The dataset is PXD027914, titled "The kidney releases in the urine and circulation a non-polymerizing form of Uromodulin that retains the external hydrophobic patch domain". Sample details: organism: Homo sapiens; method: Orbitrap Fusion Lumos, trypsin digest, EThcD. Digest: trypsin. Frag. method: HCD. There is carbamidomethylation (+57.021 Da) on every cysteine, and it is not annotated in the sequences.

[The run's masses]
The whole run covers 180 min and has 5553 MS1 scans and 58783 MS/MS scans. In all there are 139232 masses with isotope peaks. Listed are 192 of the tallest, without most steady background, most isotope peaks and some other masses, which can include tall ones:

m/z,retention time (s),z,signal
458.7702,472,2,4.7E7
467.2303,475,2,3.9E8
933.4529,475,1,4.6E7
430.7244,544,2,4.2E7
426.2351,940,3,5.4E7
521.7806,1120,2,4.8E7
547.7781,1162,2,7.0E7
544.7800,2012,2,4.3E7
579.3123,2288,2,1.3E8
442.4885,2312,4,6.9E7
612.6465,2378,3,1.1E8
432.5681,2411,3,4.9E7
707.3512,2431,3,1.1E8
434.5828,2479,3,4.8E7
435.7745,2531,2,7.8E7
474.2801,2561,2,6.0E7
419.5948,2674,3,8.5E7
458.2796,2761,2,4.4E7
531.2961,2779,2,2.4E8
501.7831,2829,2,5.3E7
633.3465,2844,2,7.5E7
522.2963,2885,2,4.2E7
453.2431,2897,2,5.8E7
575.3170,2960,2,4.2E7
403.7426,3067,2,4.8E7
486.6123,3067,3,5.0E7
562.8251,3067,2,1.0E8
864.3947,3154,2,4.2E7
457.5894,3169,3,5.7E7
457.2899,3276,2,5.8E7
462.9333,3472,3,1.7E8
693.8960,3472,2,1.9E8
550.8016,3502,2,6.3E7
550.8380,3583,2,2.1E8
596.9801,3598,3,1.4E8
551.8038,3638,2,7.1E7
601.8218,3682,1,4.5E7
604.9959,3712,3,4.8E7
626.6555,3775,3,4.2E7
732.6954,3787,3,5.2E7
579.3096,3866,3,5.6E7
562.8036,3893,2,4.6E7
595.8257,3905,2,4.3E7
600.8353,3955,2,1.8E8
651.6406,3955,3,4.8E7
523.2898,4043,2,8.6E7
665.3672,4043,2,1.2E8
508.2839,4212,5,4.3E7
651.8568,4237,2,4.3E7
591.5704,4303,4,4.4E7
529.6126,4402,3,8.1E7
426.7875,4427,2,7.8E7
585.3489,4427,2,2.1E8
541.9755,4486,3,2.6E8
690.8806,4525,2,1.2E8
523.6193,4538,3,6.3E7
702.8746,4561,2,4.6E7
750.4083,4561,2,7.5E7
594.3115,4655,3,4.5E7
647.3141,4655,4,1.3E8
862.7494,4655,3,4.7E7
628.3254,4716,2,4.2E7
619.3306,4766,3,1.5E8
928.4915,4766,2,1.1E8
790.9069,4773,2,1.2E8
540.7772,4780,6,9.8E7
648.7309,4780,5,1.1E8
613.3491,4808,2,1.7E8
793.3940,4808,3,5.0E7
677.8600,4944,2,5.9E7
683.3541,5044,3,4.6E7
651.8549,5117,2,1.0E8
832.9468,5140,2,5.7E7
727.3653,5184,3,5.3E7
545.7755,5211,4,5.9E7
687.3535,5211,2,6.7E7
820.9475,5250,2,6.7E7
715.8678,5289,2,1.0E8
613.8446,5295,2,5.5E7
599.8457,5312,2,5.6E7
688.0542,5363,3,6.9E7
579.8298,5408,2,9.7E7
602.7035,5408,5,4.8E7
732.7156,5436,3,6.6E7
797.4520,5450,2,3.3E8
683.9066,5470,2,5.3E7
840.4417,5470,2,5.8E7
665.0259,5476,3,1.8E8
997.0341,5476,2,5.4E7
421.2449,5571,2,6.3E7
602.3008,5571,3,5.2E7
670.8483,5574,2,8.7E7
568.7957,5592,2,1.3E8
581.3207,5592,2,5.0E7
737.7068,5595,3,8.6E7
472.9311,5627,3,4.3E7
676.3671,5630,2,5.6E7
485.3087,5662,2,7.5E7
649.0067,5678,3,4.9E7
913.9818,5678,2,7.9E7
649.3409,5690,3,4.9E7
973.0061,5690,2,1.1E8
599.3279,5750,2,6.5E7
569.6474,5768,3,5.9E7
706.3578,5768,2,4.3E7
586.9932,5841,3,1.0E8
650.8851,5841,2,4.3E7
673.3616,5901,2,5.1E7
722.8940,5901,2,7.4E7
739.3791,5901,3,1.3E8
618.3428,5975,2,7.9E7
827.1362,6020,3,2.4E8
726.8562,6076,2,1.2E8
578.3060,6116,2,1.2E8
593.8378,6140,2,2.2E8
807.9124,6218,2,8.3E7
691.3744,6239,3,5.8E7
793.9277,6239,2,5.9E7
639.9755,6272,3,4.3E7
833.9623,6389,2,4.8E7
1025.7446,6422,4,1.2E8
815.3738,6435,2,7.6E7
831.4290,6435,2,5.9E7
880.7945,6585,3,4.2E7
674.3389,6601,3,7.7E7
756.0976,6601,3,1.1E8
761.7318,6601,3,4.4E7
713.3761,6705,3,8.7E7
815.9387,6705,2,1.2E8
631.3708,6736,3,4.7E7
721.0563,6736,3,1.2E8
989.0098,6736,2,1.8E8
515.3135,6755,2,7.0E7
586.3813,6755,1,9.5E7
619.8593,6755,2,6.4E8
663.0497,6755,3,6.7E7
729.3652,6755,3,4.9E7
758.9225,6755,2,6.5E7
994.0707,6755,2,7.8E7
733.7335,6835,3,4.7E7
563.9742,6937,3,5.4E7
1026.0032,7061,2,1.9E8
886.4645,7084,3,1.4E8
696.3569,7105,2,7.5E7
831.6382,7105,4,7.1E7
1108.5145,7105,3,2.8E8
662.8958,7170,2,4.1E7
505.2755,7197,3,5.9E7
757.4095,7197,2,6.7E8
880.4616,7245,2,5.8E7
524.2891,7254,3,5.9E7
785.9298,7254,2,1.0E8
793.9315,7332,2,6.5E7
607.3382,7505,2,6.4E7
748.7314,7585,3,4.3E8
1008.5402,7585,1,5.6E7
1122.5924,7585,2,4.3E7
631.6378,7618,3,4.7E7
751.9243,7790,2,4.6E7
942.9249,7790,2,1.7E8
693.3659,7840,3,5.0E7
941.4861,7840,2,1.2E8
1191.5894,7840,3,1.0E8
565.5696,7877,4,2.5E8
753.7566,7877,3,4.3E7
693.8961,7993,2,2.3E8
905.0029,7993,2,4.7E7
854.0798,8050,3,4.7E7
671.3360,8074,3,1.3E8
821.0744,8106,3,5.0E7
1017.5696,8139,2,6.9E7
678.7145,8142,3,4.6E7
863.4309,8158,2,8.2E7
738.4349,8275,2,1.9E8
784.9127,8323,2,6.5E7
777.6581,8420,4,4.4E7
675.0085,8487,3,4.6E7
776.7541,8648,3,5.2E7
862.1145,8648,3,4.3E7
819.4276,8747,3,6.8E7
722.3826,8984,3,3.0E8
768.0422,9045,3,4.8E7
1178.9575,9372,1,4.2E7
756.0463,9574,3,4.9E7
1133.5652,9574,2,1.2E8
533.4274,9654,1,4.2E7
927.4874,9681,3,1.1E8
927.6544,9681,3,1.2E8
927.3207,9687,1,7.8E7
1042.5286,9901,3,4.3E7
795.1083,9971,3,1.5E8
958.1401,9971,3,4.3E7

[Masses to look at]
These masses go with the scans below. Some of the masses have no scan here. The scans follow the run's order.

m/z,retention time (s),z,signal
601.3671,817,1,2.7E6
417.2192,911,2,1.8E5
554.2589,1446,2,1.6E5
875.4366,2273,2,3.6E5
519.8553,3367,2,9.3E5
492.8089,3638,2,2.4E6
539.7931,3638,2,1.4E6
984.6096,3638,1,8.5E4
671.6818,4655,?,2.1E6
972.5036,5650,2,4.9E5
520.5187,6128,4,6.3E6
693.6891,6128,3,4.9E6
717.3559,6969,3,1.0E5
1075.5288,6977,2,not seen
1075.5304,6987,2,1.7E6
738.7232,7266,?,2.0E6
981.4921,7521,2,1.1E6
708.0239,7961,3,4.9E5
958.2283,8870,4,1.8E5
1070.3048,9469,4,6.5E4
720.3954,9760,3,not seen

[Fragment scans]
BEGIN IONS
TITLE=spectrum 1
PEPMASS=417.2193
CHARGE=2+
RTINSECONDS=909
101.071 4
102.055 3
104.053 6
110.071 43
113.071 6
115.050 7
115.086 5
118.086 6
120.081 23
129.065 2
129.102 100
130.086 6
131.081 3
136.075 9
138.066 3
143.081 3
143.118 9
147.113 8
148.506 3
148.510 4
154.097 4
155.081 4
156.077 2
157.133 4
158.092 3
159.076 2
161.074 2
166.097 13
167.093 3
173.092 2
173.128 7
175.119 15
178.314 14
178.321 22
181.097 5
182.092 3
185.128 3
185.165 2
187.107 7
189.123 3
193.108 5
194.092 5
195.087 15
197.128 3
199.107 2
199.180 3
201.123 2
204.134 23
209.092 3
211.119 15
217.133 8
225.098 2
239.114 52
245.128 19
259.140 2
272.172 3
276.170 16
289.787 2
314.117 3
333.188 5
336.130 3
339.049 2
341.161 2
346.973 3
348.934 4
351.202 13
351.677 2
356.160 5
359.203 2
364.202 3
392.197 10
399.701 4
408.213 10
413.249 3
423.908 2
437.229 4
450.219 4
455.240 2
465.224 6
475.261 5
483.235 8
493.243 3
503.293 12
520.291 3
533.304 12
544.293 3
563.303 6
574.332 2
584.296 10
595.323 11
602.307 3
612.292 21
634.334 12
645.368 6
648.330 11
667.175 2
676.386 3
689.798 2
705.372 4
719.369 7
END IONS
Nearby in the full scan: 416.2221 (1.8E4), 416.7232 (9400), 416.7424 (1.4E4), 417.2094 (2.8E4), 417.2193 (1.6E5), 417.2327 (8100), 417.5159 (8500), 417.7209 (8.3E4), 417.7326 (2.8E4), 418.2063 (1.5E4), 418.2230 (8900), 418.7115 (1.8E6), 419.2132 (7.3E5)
Sequence: QAMGLGTR [0.75]; alternatively QAMGIGTR [0.10]
Ions assigned for the first candidate:
| m/z | ion |
|---|---|
| 175.119 | y1 |
| 333.188 | y3 |
| 503.293 | y5 |
| 634.334 | y6 |
| 705.372 | y7 |
| 158.092 | y1-NH3 |
| 259.140 | y2-NH3 |
| 182.092 | b2-H2O |
| 314.117 | b3-NH3 |
| 483.235 | b5-H2O |
| 101.071 | a1 |
| 408.213 | prec-H2O(2+) |
| 104.053 | Imm-M |

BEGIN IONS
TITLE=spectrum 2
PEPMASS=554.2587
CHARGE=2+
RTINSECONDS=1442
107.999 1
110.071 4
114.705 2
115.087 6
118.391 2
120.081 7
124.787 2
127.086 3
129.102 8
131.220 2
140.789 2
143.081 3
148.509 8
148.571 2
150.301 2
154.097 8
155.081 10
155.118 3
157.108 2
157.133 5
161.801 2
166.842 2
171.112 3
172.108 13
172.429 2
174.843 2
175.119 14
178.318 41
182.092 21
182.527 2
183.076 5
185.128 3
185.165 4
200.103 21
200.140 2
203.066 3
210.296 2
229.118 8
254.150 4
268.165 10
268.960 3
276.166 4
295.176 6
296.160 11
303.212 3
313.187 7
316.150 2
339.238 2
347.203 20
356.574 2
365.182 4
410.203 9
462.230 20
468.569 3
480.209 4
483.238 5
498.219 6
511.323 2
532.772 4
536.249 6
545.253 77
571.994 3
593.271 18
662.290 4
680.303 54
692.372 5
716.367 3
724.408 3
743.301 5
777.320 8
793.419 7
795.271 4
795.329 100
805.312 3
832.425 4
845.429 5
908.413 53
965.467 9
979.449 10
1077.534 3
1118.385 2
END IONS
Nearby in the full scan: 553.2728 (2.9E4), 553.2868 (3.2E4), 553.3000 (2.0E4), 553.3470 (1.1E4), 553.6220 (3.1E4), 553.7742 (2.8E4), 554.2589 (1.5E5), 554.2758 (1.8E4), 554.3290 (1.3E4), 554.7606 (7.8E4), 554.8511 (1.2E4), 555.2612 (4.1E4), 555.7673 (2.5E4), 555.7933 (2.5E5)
Sequence: QAIDSMDATR [0.99]
Ions assigned:
| m/z | ion |
|---|---|
| 175.119 | y1 |
| 276.166 | y2 |
| 347.203 | y3 |
| 462.230 | y4 |
| 593.271 | y5 |
| 680.303 | y6 |
| 795.329 | y7 |
| 908.413 | y8 |
| 979.449 | y9 |
| 200.103 | b2 |
| 313.187 | b3 |
| 157.108 | y1-H2O |
| 662.290 | y6-H2O |
| 777.320 | y7-H2O |
| 182.092 | b2-H2O |
| 183.076 | b2-NH3 |
| 295.176 | b3-H2O |
| 296.160 | b3-NH3 |
| 410.203 | b4-H2O |
| 498.219 | b5-NH3 |
| 743.301 | b7-H2O |
| 172.108 | a2 |
| 545.253 | prec-H2O(2+) |
| 157.133 | AI-CO internal |
| 185.128 | AI internal |
| 203.066 | DS internal |
| 229.118 | ID internal |
| 316.150 | IDS internal |

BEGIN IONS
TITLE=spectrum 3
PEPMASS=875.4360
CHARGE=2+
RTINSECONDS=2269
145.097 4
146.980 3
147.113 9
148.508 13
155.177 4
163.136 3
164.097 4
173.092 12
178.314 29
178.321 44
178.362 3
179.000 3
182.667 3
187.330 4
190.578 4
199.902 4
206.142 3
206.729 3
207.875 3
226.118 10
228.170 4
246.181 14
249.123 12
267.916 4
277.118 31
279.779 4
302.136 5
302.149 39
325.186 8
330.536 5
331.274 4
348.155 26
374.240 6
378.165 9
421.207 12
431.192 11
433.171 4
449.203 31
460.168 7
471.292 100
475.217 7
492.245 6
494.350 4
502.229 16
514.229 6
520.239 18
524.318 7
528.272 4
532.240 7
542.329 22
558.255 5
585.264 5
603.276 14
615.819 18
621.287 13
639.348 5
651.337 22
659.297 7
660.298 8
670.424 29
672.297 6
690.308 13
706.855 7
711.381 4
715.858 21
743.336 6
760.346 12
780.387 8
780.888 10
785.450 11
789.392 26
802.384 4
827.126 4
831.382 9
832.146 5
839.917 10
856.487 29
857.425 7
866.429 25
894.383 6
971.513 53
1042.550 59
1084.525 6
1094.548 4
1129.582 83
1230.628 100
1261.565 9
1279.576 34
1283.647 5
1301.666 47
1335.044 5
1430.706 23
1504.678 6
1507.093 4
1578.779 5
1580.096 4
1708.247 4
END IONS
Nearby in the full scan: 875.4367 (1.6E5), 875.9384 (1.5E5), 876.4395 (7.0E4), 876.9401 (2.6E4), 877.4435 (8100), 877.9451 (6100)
Sequence: ATFEATSADADKAPQVK [0.99]
Ions assigned:
| m/z | ion |
|---|---|
| 147.113 | y1 |
| 246.181 | y2 |
| 374.240 | y3 |
| 471.292 | y4 |
| 542.329 | y5 |
| 670.424 | y6 |
| 785.450 | y7 |
| 856.487 | y8 |
| 971.513 | y9 |
| 1042.550 | y10 |
| 1129.582 | y11 |
| 1230.628 | y12 |
| 615.819 | y12(2+) |
| 1301.666 | y13 |
| 651.337 | y13(2+) |
| 1430.706 | y14 |
| 715.858 | y14(2+) |
| 789.392 | y15(2+) |
| 839.917 | y16(2+) |
| 173.092 | b2 |
| 449.203 | b4 |
| 520.239 | b5 |
| 621.287 | b6 |
| 894.383 | b9 |
| 1279.576 | b13 |
| 1504.678 | b15 |
| 802.384 | b16(2+) |
| 228.170 | y2-H2O |
| 1283.647 | y13-H2O |
| 706.855 | y14-H2O(2+) |
| 780.387 | y15-H2O(2+) |
| 302.149 | b3-H2O |
| 431.192 | b4-H2O |
| 502.229 | b5-H2O |
| 603.276 | b6-H2O |
| 690.308 | b7-H2O |
| 1261.565 | b13-H2O |
| 145.097 | a2 |
| 421.207 | a4 |
| 492.245 | a5 |
| 866.429 | prec-H2O(2+) |
| 226.118 | PQ internal |
| 249.123 | TF internal |
| 277.118 | FE internal |
| 302.136 | EAT internal |
| 325.186 | PQV internal |
| 348.155 | FEA internal |
| 378.165 | TFE internal |
| 780.888 | y15-H2O(2+) iso1 |

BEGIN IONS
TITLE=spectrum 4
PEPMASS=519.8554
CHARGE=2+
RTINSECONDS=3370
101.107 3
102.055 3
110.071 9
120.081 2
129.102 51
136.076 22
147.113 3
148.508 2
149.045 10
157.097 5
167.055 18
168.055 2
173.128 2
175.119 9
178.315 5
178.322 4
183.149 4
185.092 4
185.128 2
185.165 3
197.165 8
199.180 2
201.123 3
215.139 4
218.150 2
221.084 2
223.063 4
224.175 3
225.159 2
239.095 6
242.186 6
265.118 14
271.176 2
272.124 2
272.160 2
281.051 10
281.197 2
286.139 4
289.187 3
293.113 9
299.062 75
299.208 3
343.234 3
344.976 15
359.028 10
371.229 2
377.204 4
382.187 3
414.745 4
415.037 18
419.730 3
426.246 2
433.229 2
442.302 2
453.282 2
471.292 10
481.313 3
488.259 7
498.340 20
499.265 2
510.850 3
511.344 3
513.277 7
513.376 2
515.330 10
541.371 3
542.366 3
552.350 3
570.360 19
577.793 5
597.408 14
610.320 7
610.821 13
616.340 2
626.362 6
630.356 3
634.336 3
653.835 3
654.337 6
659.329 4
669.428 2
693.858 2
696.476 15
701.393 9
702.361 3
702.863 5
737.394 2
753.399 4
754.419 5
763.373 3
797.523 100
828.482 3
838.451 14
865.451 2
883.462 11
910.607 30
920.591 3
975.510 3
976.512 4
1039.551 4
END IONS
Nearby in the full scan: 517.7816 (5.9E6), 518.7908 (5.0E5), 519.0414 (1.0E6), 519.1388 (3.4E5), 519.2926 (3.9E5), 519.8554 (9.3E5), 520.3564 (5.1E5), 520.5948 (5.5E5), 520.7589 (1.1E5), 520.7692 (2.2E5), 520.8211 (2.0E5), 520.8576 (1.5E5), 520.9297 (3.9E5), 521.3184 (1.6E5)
Sequence: KITVVPILR [0.99]
Ions assigned:
| m/z | ion |
|---|---|
| 175.119 | y1 |
| 498.340 | y4 |
| 597.408 | y5 |
| 299.208 | y5(2+) |
| 696.476 | y6 |
| 797.523 | y7 |
| 910.607 | y8 |
| 242.186 | b2 |
| 343.234 | b3 |
| 442.302 | b4 |
| 541.371 | b5 |
| 271.176 | y2-NH3 |
| 481.313 | y4-NH3 |
| 224.175 | b2-H2O |
| 225.159 | b2-NH3 |
| 101.107 | a1 |
| 513.376 | a5 |
| 510.850 | prec-H2O(2+) |
| 511.344 | prec-NH3(2+) |
Another precursor seems to contribute: KAVTAVVPSPFHHADAGVLR, 4+, precursor 518.79. Ions: b5 471.292, y5 515.330, b6 570.360, y6 630.356, b7 669.428, y7 701.393, y8 838.451, y9 975.510

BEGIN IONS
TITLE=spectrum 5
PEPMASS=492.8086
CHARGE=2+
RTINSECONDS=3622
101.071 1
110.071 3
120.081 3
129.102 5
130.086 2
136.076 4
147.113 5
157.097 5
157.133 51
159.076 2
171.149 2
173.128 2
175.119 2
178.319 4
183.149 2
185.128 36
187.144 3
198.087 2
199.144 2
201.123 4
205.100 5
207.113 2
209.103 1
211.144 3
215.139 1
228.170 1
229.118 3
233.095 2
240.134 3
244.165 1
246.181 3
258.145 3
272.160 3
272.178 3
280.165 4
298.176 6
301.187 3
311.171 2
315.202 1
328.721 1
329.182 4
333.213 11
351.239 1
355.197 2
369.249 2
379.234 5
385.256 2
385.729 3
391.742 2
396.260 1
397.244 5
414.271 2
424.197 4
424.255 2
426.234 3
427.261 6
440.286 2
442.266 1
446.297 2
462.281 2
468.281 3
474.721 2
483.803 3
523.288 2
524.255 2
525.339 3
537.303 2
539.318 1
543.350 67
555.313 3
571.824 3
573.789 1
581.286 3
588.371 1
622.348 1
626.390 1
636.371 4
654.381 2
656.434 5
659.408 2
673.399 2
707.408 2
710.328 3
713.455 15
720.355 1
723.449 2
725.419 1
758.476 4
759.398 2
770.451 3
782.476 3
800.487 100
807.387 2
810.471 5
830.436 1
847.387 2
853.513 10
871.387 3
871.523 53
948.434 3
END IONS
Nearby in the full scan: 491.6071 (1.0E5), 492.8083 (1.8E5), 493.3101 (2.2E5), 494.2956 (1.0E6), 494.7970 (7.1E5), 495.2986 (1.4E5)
Sequence: IASGLPLSVK [0.99]
Ions assigned:
| m/z | ion |
|---|---|
| 147.113 | y1 |
| 246.181 | y2 |
| 333.213 | y3 |
| 446.297 | y4 |
| 543.350 | y5 |
| 272.178 | y5(2+) |
| 656.434 | y6 |
| 328.721 | y6(2+) |
| 713.455 | y7 |
| 800.487 | y8 |
| 871.523 | y9 |
| 185.128 | b2 |
| 272.160 | b3 |
| 329.182 | b4 |
| 442.266 | b5 |
| 539.318 | b6 |
| 129.102 | y1-H2O |
| 130.086 | y1-NH3 |
| 228.170 | y2-H2O |
| 315.202 | y3-H2O |
| 525.339 | y5-H2O |
| 782.476 | y8-H2O |
| 391.742 | y8-H2O(2+) |
| 853.513 | y9-H2O |
| 427.261 | y9-H2O(2+) |
| 311.171 | b4-H2O |
| 424.255 | b5-H2O |
| 157.133 | a2 |
| 244.165 | a3 |
| 301.187 | a4 |
| 414.271 | a5 |
| 483.803 | prec-H2O(2+) |
| 159.076 | AS internal |
| 173.128 | LS-CO internal |
| 183.149 | LP-CO internal |
| 201.123 | LS internal |
| 211.144 | LP internal |
| 240.134 | SGL-H2O internal |
| 258.145 | SGL internal |
| 280.165 | PLS-H2O internal |
| 298.176 | PLS internal |
| 355.197 | SGLP internal |
| 397.244 | PLSV internal |

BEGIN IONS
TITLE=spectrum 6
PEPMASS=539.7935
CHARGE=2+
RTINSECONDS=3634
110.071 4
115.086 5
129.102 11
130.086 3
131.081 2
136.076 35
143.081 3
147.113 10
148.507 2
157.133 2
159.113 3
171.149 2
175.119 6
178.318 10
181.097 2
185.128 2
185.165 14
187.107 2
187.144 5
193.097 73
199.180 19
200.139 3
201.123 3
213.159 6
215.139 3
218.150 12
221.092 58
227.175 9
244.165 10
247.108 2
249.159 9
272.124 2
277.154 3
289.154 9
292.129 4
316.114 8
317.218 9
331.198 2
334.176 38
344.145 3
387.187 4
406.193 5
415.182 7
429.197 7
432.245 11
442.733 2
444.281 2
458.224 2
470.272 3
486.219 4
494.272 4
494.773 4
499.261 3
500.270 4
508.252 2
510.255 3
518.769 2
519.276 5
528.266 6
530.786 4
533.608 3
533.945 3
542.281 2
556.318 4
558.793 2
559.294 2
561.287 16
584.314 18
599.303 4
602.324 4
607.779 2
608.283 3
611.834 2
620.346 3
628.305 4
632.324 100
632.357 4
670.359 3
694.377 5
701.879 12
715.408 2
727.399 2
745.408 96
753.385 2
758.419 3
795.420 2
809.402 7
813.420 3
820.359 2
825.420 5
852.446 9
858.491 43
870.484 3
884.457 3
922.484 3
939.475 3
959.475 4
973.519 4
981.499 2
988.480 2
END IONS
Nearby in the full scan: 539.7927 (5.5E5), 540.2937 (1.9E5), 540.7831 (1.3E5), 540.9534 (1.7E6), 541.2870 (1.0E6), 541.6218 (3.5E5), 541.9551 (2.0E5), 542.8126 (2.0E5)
Sequence: GYLLAEDVAK [0.99]
Ions assigned:
| m/z | ion |
|---|---|
| 147.113 | y1 |
| 218.150 | y2 |
| 317.218 | y3 |
| 432.245 | y4 |
| 561.287 | y5 |
| 632.324 | y6 |
| 745.408 | y7 |
| 858.491 | y8 |
| 221.092 | b2 |
| 334.176 | b3 |
| 129.102 | y1-H2O |
| 130.086 | y1-NH3 |
| 200.139 | y2-H2O |
| 201.123 | y2-NH3 |
| 727.399 | y7-H2O |
| 193.097 | a2 |
| 530.786 | prec-H2O(2+) |
| 157.133 | LA-CO internal |
| 185.128 | LA internal |
| 199.180 | LL-CO internal |
| 227.175 | LL internal |
| 249.159 | YL-CO internal |
| 277.154 | YL internal |
| 316.114 | AED internal |
| 344.145 | EDV internal |
| 415.182 | AEDV internal |
| 429.197 | LAED internal |
| 136.076 | Imm-Y |
Another precursor seems to contribute: SAIDALYEAK, 2+, precursor 540.78. Ions: b4 387.187, b5 458.224, y4 510.255, y6 694.377, y7 809.402, y8 922.484

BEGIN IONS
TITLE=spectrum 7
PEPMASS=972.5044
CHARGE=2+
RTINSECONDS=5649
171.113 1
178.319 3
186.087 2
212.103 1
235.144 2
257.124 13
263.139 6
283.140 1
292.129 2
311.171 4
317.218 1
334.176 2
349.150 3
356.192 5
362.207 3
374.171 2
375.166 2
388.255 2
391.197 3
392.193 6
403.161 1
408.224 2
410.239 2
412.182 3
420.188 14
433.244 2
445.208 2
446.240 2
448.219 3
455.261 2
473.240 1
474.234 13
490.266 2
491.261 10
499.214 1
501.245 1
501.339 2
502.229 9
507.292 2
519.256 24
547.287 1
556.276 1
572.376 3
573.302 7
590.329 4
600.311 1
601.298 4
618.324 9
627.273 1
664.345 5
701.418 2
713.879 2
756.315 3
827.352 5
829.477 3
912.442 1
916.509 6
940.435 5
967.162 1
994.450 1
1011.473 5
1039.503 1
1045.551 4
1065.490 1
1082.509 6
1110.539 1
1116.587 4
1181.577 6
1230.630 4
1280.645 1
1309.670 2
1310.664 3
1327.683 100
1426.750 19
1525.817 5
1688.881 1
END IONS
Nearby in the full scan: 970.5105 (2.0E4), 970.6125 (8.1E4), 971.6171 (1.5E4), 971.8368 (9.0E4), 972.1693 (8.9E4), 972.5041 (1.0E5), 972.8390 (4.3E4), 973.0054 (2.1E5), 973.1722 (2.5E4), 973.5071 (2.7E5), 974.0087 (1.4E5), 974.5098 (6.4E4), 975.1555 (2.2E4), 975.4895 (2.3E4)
Sequence: not identified
Seems to contain ions of: AGQYVVPNAESGAEALAAVK, 2+, precursor 973.01. Ions: b3 257.124, y3 317.218, y4 388.255, b4 420.188, y5 501.339, b5 519.256, y6 572.376, b6 618.324, y7 701.418, y9 829.477, y10 916.509, y11 1045.551, y12 1116.587, y13 1230.630, y14 1327.683, y15 1426.750, y16 1525.817, y17 1688.881

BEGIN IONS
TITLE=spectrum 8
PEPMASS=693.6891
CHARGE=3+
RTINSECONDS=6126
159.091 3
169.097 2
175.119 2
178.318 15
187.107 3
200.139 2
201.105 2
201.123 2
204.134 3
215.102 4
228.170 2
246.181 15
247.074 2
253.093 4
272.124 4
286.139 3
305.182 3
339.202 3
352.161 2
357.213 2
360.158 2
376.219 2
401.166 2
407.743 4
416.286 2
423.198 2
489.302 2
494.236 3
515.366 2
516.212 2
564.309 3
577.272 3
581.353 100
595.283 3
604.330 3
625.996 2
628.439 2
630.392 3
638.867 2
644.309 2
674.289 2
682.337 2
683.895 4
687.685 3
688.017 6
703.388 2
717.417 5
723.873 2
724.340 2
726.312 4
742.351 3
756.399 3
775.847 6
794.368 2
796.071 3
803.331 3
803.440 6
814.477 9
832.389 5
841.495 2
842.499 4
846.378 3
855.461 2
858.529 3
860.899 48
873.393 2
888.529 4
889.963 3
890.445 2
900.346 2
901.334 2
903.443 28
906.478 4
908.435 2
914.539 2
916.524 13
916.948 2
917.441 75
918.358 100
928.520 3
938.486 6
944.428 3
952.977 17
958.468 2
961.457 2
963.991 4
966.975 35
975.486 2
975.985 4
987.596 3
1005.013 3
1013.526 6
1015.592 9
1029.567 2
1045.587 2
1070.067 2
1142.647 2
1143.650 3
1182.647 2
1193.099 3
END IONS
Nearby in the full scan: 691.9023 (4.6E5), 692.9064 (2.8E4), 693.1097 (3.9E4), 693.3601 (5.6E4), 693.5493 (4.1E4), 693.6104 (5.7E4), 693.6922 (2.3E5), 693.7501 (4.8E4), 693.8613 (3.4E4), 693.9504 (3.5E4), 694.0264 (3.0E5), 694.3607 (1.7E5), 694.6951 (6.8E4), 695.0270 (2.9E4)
Sequence: WSDREEDFRTEVLGLVK [0.99]
Ions assigned:
| m/z | ion |
|---|---|
| 246.181 | y2 |
| 416.286 | y4 |
| 628.439 | y6 |
| 858.529 | y8 |
| 581.353 | y10(2+) |
| 638.867 | y11(2+) |
| 703.388 | y12(2+) |
| 564.309 | y14(3+) |
| 674.289 | b5 |
| 803.331 | b6 |
| 918.358 | b7 |
| 726.312 | b11(2+) |
| 775.847 | b12(2+) |
| 832.389 | b13(2+) |
| 860.899 | b14(2+) |
| 917.441 | b15(2+) |
| 966.975 | b16(2+) |
| 228.170 | y2-H2O |
| 841.495 | y8-NH3 |
| 900.346 | b7-H2O |
| 901.334 | b7-NH3 |
| 908.435 | b15-H2O(2+) |
| 958.468 | b16-NH3(2+) |
| 687.685 | prec-H2O(3+) |
| 688.017 | prec-NH3(3+) |
| 159.091 | Imm-W |

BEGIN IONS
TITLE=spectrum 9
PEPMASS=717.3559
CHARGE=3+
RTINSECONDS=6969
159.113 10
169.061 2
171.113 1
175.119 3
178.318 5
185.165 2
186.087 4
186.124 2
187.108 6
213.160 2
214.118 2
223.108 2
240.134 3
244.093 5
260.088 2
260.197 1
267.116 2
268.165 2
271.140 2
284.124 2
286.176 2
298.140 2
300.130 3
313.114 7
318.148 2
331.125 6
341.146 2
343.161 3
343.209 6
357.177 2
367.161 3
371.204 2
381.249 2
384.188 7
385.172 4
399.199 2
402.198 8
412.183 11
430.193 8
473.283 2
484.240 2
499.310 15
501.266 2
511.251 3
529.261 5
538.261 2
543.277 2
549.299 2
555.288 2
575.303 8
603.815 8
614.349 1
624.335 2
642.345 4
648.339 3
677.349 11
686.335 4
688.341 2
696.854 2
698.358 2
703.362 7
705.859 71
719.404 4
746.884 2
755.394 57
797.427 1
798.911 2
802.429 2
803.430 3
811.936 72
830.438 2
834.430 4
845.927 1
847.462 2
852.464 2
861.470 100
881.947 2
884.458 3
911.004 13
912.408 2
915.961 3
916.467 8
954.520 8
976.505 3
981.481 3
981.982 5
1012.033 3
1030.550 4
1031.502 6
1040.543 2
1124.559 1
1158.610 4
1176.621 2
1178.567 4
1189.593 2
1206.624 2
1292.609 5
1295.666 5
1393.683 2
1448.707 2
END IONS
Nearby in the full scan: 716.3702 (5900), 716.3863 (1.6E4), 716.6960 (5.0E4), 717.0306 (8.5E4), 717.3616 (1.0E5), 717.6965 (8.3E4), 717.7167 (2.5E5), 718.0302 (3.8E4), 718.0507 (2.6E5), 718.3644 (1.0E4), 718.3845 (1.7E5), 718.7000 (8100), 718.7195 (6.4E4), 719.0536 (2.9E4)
Sequence: GQNVGVFGVNFDNVQGEELK [0.90]
Ions assigned:
| m/z | ion |
|---|---|
| 260.197 | y2 |
| 575.303 | y5 |
| 703.362 | y6 |
| 802.429 | y7 |
| 916.467 | y8 |
| 1031.502 | y9 |
| 1178.567 | y10 |
| 1292.609 | y11 |
| 1448.707 | y13 |
| 186.087 | b2 |
| 300.130 | b3 |
| 399.199 | b4 |
| 555.288 | b6 |
| 686.335 | y6-NH3 |
| 169.061 | b2-NH3 |
| 538.261 | b6-NH3 |
| 371.204 | a4 |
Another precursor seems to contribute: AGDSVVLVGFGTFSVTDRPAR, 3+, precursor 717.71. Ions: y1 175.119, b3 244.093, b4 331.125, y3 343.209, b5 430.193, y4 499.310, b6 529.261, b7 642.345, y11 1206.624

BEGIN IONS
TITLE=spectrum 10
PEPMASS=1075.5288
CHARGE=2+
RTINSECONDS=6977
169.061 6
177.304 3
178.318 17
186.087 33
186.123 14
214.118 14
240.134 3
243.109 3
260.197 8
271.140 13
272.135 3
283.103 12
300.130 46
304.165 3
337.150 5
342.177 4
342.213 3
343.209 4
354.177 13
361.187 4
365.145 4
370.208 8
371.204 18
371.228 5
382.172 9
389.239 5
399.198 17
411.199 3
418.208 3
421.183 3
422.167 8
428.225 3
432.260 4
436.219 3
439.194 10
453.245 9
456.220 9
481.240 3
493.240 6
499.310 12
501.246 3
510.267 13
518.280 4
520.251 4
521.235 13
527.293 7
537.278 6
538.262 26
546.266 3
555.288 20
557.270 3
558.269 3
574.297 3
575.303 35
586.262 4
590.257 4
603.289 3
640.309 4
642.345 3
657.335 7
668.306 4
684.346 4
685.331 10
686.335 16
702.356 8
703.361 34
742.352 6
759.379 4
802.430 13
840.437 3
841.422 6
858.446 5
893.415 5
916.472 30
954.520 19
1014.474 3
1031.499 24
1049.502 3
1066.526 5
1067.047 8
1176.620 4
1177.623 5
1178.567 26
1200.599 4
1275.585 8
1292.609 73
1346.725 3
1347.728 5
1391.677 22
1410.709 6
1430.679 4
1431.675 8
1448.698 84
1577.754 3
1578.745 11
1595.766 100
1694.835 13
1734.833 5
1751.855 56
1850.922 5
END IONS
Same neutral mass as scan 9, in a different charge state and at about the same time. Recurring here: that scan's y5, y6, y7, y8, y9, y10, y11 and y13.
Sequence: GQNVGVFGVNFDNVQGEELK [0.99]
Ions assigned:
| m/z | ion |
|---|---|
| 260.197 | y2 |
| 389.239 | y3 |
| 518.280 | y4 |
| 575.303 | y5 |
| 703.361 | y6 |
| 802.430 | y7 |
| 916.472 | y8 |
| 1031.499 | y9 |
| 1178.567 | y10 |
| 1292.609 | y11 |
| 1391.677 | y12 |
| 1448.698 | y13 |
| 1595.766 | y14 |
| 1694.835 | y15 |
| 1751.855 | y16 |
| 1850.922 | y17 |
| 186.087 | b2 |
| 300.130 | b3 |
| 399.198 | b4 |
| 456.220 | b5 |
| 555.288 | b6 |
| 702.356 | b7 |
| 759.379 | b8 |
| 858.446 | b9 |
| 371.228 | y3-H2O |
| 686.335 | y6-NH3 |
| 1014.474 | y9-NH3 |
| 1275.585 | y11-NH3 |
| 1431.675 | y13-NH3 |
| 1577.754 | y14-H2O |
| 1578.745 | y14-NH3 |
| 1734.833 | y16-NH3 |
| 169.061 | b2-NH3 |
| 283.103 | b3-NH3 |
| 382.172 | b4-NH3 |
| 439.194 | b5-NH3 |
| 537.278 | b6-H2O |
| 538.262 | b6-NH3 |
| 684.346 | b7-H2O |
| 685.331 | b7-NH3 |
| 742.352 | b8-NH3 |
| 840.437 | b9-H2O |
| 841.422 | b9-NH3 |
| 1430.679 | b14-NH3 |
| 272.135 | a3 |
| 371.204 | a4 |
| 428.225 | a5 |
| 527.293 | a6 |
| 1066.526 | prec-H2O(2+) |
| 186.123 | NV-CO internal |
| 214.118 | NV internal |
| 243.109 | QN internal |
| 271.140 | NVG internal |
| 304.165 | GVF internal |
| 342.177 | QNV internal |
| 361.187 | VNF internal |
| 370.208 | NVGV internal |
| 418.208 | FGVN internal |

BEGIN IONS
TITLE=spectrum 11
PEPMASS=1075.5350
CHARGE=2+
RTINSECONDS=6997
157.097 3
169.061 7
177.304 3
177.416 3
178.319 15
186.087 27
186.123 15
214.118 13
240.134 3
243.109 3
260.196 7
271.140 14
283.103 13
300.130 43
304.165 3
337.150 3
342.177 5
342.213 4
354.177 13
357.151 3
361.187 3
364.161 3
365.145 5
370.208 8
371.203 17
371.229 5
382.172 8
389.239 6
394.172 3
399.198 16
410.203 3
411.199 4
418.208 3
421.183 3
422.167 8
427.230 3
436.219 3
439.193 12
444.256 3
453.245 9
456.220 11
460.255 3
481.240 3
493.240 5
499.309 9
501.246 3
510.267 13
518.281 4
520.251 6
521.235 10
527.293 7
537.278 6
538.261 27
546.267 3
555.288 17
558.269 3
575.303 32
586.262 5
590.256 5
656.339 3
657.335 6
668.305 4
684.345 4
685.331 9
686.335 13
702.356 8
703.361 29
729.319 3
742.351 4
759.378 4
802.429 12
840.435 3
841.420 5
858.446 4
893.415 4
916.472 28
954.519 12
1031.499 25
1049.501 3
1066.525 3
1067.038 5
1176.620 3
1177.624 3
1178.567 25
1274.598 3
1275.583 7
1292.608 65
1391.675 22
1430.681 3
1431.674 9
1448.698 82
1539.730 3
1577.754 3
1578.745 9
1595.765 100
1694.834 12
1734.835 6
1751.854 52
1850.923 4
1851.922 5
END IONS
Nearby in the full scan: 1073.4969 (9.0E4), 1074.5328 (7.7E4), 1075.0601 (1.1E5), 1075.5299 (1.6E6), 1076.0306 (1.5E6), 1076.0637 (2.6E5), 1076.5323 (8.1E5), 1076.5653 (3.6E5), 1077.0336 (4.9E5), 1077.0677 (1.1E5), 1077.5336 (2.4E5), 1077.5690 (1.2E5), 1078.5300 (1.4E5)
Same neutral mass as scan 9, in a different charge state and at about the same time. Recurring here: scan 9's y5, y6, y7, y8, y9, y10, y11 and y13.
Sequence: GQNVGVFGVNFDNVQGEELK [0.99]
Ions assigned:
| m/z | ion |
|---|---|
| 260.196 | y2 |
| 389.239 | y3 |
| 518.281 | y4 |
| 575.303 | y5 |
| 703.361 | y6 |
| 802.429 | y7 |
| 916.472 | y8 |
| 1031.499 | y9 |
| 1178.567 | y10 |
| 1292.608 | y11 |
| 1391.675 | y12 |
| 1448.698 | y13 |
| 1595.765 | y14 |
| 1694.834 | y15 |
| 1751.854 | y16 |
| 1850.923 | y17 |
| 186.087 | b2 |
| 300.130 | b3 |
| 399.198 | b4 |
| 456.220 | b5 |
| 555.288 | b6 |
| 702.356 | b7 |
| 759.378 | b8 |
| 858.446 | b9 |
| 371.229 | y3-H2O |
| 686.335 | y6-NH3 |
| 1274.598 | y11-H2O |
| 1275.583 | y11-NH3 |
| 1431.674 | y13-NH3 |
| 1577.754 | y14-H2O |
| 1578.745 | y14-NH3 |
| 1734.835 | y16-NH3 |
| 169.061 | b2-NH3 |
| 283.103 | b3-NH3 |
| 382.172 | b4-NH3 |
| 439.193 | b5-NH3 |
| 537.278 | b6-H2O |
| 538.261 | b6-NH3 |
| 684.345 | b7-H2O |
| 685.331 | b7-NH3 |
| 742.351 | b8-NH3 |
| 840.435 | b9-H2O |
| 841.420 | b9-NH3 |
| 371.203 | a4 |
| 527.293 | a6 |
| 1066.525 | prec-H2O(2+) |
| 157.097 | VG internal |
| 186.123 | NV-CO internal |
| 214.118 | NV internal |
| 243.109 | QN internal |
| 271.140 | NVG internal |
| 304.165 | GVF internal |
| 342.177 | QNV internal |
| 361.187 | VNF internal |
| 370.208 | NVGV internal |
| 418.208 | FGVN internal |
| 1851.922 | y17 iso1 |

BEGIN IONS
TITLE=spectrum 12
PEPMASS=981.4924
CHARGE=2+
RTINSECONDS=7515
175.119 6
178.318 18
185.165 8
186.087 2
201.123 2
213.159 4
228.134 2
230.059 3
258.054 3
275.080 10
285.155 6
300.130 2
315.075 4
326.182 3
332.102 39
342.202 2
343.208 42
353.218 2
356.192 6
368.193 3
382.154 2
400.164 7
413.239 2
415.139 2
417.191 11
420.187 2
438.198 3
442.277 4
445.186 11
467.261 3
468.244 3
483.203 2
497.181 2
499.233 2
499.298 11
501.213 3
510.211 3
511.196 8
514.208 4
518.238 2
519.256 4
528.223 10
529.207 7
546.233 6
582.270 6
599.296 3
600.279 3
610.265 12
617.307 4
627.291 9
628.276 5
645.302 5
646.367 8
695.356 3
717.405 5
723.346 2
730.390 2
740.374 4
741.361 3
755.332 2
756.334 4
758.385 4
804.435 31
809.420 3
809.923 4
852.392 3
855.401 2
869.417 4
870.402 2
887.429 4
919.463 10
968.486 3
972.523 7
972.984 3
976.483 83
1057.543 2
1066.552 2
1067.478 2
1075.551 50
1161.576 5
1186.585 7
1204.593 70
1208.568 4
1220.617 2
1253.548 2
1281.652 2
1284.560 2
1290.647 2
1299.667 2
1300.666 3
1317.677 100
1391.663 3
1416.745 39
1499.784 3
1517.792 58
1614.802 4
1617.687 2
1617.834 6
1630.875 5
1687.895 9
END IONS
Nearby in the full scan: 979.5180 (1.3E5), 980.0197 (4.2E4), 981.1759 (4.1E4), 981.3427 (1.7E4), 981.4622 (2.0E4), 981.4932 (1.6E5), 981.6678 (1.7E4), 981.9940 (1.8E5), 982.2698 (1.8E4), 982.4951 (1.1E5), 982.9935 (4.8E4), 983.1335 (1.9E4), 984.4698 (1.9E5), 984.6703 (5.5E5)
Sequence: CNGLTVLEVGDSAFGVPAR [0.99]
Ions assigned:
| m/z | ion |
|---|---|
| 175.119 | y1 |
| 343.208 | y3 |
| 442.277 | y4 |
| 499.298 | y5 |
| 646.367 | y6 |
| 717.405 | y7 |
| 804.435 | y8 |
| 919.463 | y9 |
| 976.483 | y10 |
| 1075.551 | y11 |
| 1204.593 | y12 |
| 1317.677 | y13 |
| 1416.745 | y14 |
| 1517.792 | y15 |
| 1630.875 | y16 |
| 1687.895 | y17 |
| 275.080 | b2 |
| 332.102 | b3 |
| 445.186 | b4 |
| 546.233 | b5 |
| 645.302 | b6 |
| 758.385 | b7 |
| 887.429 | b8 |
| 326.182 | y3-NH3 |
| 1057.543 | y11-H2O |
| 1186.585 | y12-H2O |
| 1299.667 | y13-H2O |
| 1499.784 | y15-H2O |
| 258.054 | b2-NH3 |
| 315.075 | b3-NH3 |
| 528.223 | b5-H2O |
| 529.207 | b5-NH3 |
| 627.291 | b6-H2O |
| 628.276 | b6-NH3 |
| 740.374 | b7-H2O |
| 741.361 | b7-NH3 |
| 869.417 | b8-H2O |
| 870.402 | b8-NH3 |
| 968.486 | b9-H2O |
| 417.191 | a4 |
| 518.238 | a5 |
| 617.307 | a6 |
| 730.390 | a7 |
| 972.984 | prec-NH3(2+) |
| 185.165 | VL-CO internal |
| 201.123 | TV internal |
| 213.159 | VL internal |
| 285.155 | NGL internal |
| 342.202 | VLE internal |

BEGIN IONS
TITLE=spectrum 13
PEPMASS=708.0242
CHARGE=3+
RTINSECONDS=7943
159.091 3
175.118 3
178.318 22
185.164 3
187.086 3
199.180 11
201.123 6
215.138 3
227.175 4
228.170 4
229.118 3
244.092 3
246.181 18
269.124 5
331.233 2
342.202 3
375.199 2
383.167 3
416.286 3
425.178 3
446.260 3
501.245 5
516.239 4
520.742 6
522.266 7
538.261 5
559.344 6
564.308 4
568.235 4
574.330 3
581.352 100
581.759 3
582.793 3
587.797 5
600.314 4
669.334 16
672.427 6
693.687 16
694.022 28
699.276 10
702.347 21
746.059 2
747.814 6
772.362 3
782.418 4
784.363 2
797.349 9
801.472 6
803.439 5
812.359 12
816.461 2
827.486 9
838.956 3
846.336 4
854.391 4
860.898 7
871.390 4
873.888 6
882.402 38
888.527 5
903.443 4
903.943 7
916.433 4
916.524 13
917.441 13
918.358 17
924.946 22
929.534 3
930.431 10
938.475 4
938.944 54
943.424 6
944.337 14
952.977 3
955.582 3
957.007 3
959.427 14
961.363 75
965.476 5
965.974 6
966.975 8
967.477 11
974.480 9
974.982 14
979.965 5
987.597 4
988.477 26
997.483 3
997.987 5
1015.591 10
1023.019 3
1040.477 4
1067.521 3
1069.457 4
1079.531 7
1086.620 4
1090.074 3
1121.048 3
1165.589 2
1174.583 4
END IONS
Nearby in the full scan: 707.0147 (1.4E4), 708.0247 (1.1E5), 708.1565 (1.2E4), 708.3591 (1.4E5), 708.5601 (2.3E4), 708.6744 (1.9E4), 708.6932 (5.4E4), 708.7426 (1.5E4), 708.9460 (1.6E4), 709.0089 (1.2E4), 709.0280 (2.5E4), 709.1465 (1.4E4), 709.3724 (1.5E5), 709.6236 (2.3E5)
Against scan 8, the neutral mass is about 43.01 Da heavier. Recurring here: that scan's y2, y4, y10(2+) and y14(3+). Shifted by that mass, divided by the ion's charge: that scan's b6 to 846.336, b7 to 961.363, b11(2+) to 747.814, b12(2+) to 797.349, b14(2+) to 882.402.
Sequence: [Carbamyl]-WSDREEDFRTEVLGLVK [0.80]
Ions assigned:
| m/z | ion |
|---|---|
| 246.181 | y2 |
| 416.286 | y4 |
| 581.352 | y10(2+) |
| 564.308 | y14(3+) |
| 846.336 | b6 |
| 961.363 | b7 |
| 747.814 | b11(2+) |
| 797.349 | b12(2+) |
| 882.402 | b14(2+) |
| 938.944 | b15(2+) |
| 988.477 | b16(2+) |
| 228.170 | y2-H2O |
| 938.475 | y16-NH3(2+) |
| 944.337 | b7-NH3 |
| 873.888 | b14-NH3(2+) |
| 930.431 | b15-NH3(2+) |
| 979.965 | b16-NH3(2+) |
| 702.347 | prec-NH3(3+) |
| 201.123 | EV-CO internal |
| 229.118 | EV internal |
| 342.202 | EVL internal |
| 159.091 | Imm-W |

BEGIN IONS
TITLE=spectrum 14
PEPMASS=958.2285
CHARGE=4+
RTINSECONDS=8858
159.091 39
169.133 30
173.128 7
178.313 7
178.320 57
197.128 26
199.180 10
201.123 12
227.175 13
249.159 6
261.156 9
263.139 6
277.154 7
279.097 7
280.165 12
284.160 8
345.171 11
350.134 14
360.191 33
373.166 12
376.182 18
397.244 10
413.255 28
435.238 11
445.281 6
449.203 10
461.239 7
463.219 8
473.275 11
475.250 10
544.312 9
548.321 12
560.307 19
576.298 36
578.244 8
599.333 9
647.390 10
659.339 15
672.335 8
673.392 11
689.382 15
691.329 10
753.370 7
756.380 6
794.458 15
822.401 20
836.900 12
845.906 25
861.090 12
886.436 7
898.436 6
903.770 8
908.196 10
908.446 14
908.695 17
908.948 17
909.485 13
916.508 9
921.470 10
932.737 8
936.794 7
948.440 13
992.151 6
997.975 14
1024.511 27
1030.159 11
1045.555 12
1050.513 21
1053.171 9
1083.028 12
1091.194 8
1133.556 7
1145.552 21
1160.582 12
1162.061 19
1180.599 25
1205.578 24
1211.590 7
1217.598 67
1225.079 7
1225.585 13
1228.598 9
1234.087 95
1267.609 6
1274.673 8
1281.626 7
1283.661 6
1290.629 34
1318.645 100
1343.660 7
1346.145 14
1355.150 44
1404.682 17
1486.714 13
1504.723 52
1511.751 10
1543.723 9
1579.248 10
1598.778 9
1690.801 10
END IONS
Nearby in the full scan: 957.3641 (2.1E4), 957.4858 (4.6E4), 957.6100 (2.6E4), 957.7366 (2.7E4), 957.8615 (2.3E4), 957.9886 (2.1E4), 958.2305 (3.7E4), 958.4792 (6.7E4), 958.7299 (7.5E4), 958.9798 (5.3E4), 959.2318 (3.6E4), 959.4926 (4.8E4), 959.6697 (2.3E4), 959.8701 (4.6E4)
Sequence: LSPVYLADYVELGSGTGIVHCSPAYGVDDFVICKK [0.99]
Ions assigned:
| m/z | ion |
|---|---|
| 435.238 | y3 |
| 548.321 | y4 |
| 647.390 | y5 |
| 794.458 | y6 |
| 909.485 | y7 |
| 1024.511 | y8 |
| 1180.599 | y10 |
| 1343.660 | y11 |
| 672.335 | y11(2+) |
| 1511.751 | y13 |
| 756.380 | y13(2+) |
| 1598.778 | y14 |
| 948.440 | y16(2+) |
| 997.975 | y17(2+) |
| 1083.028 | y19(2+) |
| 1133.556 | y20(2+) |
| 1162.061 | y21(2+) |
| 1205.578 | y22(2+) |
| 1234.087 | y23(2+) |
| 1290.629 | y24(2+) |
| 1355.150 | y25(2+) |
| 903.770 | y25(3+) |
| 1404.682 | y26(2+) |
| 936.794 | y26(3+) |
| 1543.723 | y28(2+) |
| 1579.248 | y29(2+) |
| 1053.171 | y29(3+) |
| 908.196 | y33(4+) |
| 201.123 | b2 |
| 397.244 | b4 |
| 560.307 | b5 |
| 673.392 | b6 |
| 1228.598 | b34(3+) |
| 1225.079 | y23-H2O(2+) |
| 1225.585 | y23-NH3(2+) |
| 1281.626 | y24-H2O(2+) |
| 1346.145 | y25-H2O(2+) |
| 280.165 | b3-H2O |
| 173.128 | a2 |
| 284.160 | SPV internal |
| 350.134 | ADY internal |
| 360.191 | PVY internal |
| 449.203 | ADYV internal |
| 463.219 | YLAD internal |
| 473.275 | PVYL internal |
| 544.312 | PVYLA internal |
| 659.339 | PVYLAD internal |
| 908.446 | y33(4+) iso1 |
| 908.695 | y33(4+) iso2 |
| 908.948 | y33(4+) iso3 |

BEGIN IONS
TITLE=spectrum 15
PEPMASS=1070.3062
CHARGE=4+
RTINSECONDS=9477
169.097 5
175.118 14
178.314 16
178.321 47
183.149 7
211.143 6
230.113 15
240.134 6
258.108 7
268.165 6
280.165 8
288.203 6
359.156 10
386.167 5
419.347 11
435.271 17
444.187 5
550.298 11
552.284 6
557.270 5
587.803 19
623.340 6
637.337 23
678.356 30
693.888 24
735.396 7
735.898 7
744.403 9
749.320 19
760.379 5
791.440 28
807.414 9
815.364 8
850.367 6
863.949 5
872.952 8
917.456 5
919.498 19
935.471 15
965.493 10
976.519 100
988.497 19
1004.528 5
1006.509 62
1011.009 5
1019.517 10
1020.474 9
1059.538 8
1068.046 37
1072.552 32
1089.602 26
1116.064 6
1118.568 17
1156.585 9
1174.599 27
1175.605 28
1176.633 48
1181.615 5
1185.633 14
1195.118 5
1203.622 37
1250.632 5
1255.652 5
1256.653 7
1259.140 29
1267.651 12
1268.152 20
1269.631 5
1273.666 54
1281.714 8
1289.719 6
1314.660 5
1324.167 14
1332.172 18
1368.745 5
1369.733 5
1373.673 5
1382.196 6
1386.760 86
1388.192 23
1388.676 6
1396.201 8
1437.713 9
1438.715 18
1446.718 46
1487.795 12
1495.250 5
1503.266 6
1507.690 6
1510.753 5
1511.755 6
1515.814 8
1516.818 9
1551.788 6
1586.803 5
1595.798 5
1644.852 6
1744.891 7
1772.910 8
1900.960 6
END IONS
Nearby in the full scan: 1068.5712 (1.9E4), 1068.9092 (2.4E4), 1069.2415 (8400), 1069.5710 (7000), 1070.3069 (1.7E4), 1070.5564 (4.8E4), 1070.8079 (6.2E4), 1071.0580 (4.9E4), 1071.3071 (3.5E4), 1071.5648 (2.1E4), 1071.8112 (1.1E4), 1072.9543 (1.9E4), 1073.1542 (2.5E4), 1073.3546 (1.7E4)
Sequence: EWQLLHQAPAVITQEQGLTPHQQEEPLSLGQLQDFLR [0.99]
Ions assigned:
| m/z | ion |
|---|---|
| 175.118 | y1 |
| 288.203 | y2 |
| 435.271 | y3 |
| 550.298 | y4 |
| 678.356 | y5 |
| 791.440 | y6 |
| 919.498 | y7 |
| 976.519 | y8 |
| 1089.602 | y9 |
| 1176.633 | y10 |
| 1289.719 | y11 |
| 1515.814 | y13 |
| 1644.852 | y14 |
| 1772.910 | y15 |
| 1900.960 | y16 |
| 1019.517 | y17(2+) |
| 1068.046 | y18(2+) |
| 1118.568 | y19(2+) |
| 1203.622 | y21(2+) |
| 1267.651 | y22(2+) |
| 1332.172 | y23(2+) |
| 1396.201 | y24(2+) |
| 1503.266 | y26(2+) |
| 444.187 | b3 |
| 557.270 | b4 |
| 807.414 | b6 |
| 935.471 | b7 |
| 1006.509 | b8 |
| 552.284 | b9(2+) |
| 1174.599 | b10 |
| 587.803 | b10(2+) |
| 1273.666 | b11 |
| 637.337 | b11(2+) |
| 1386.760 | b12 |
| 1487.795 | b13 |
| 744.403 | b13(2+) |
| 1744.891 | b15 |
| 872.952 | b15(2+) |
| 965.493 | b17(2+) |
| 1072.552 | b19(2+) |
| 1382.196 | b24(2+) |
| 1446.718 | b25(2+) |
| 1495.250 | b26(2+) |
| 1551.788 | b27(2+) |
| 1011.009 | y17-NH3(2+) |
| 1059.538 | y18-NH3(2+) |
| 1195.118 | y21-NH3(2+) |
| 1259.140 | y22-NH3(2+) |
| 917.456 | b7-H2O |
| 988.497 | b8-H2O |
| 1156.585 | b10-H2O |
| 1255.652 | b11-H2O |
| 1368.745 | b12-H2O |
| 1369.733 | b12-NH3 |
| 735.396 | b13-H2O(2+) |
| 863.949 | b15-H2O(2+) |
| 1373.673 | b24-NH3(2+) |
| 1437.713 | b25-H2O(2+) |
| 169.097 | AP internal |
| 183.149 | PL-CO internal |
| 211.143 | PL internal |
| 230.113 | TQ internal |
| 240.134 | APA internal |
| 258.108 | QE internal |
| 268.165 | PAV internal |
| 359.156 | TQE internal |
| 386.167 | QEQ internal |
| 749.320 | PHQQEE internal |
| 735.898 | b13-H2O(2+) iso1 |
| 1175.605 | b10 iso1 |
| 1256.653 | b11-H2O iso1 |
| 1268.152 | y22(2+) iso1 |
| 1516.818 | y13 iso1 |

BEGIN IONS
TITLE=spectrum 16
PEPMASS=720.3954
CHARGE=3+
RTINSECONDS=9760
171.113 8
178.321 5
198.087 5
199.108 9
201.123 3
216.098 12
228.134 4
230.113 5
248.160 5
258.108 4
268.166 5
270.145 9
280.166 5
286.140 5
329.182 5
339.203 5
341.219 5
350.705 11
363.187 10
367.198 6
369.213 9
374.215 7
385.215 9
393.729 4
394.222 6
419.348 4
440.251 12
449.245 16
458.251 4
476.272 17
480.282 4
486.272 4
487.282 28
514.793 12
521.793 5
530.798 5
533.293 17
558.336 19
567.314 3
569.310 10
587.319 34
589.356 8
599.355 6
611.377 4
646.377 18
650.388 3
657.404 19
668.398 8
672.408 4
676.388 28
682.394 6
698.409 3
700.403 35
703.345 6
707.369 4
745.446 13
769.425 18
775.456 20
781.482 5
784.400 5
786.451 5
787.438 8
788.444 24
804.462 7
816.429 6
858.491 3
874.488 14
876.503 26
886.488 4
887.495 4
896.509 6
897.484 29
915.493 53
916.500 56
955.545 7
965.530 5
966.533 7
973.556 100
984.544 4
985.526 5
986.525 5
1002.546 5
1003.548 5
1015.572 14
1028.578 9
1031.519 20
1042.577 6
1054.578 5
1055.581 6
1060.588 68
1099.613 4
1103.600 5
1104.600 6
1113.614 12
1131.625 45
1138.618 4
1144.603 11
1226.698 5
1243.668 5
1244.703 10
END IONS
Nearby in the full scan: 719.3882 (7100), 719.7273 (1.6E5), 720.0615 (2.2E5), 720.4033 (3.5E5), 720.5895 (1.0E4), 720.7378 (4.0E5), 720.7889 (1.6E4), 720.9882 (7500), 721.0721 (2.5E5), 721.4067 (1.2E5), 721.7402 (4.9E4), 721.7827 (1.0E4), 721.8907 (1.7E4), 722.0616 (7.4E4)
Sequence: KVGADTMLSQIVQMVALAQR [0.90]
Ions assigned:
| m/z | ion |
|---|---|
| 374.215 | y3 |
| 558.336 | y5 |
| 657.404 | y6 |
| 788.444 | y7 |
| 916.500 | y8 |
| 1015.572 | y9 |
| 703.345 | b7 |
| 816.429 | b8 |
| 1031.519 | b10 |
| 1144.603 | b11 |
| 1243.668 | b12 |
| 268.166 | b3-NH3 |
| 339.203 | b4-NH3 |
Another precursor seems to contribute: VPVGTTIIDSATQEVIGDLTK, 3+, precursor 719.73. Ions: y2 248.160, y4 476.272, y5 533.293, y6 646.377, b7 668.398, y7 745.446, b8 781.482, y8 874.488, b9 896.509, y9 1002.546, b11 1054.578, y10 1103.600

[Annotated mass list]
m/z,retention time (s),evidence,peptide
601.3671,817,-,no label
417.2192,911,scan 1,QAMGLGTR (I or L uncertain)
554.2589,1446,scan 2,QAIDSMDATR
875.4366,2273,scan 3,ATFEATSADADKAPQVK
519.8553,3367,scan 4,KITVVPILR
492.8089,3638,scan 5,IASGLPLSVK
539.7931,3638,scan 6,GYLLAEDVAK
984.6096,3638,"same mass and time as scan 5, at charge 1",IASGLPLSVK
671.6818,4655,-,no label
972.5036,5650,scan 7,no label
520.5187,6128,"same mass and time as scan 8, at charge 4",WSDREEDFRTEVLGLVK
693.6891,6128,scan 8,WSDREEDFRTEVLGLVK
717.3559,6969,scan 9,GQNVGVFGVNFDNVQGEELK
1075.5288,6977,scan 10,GQNVGVFGVNFDNVQGEELK
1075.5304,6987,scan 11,GQNVGVFGVNFDNVQGEELK
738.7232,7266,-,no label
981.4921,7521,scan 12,CNGLTVLEVGDSAFGVPAR
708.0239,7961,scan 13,[Carbamyl]-WSDREEDFRTEVLGLVK (uncertain)
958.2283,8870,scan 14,LSPVYLADYVELGSGTGIVHCSPAYGVDDFVICKK
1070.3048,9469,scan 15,EWQLLHQAPAVITQEQGLTPHQQEEPLSLGQLQDFLR
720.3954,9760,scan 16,KVGADTMLSQIVQMVALAQR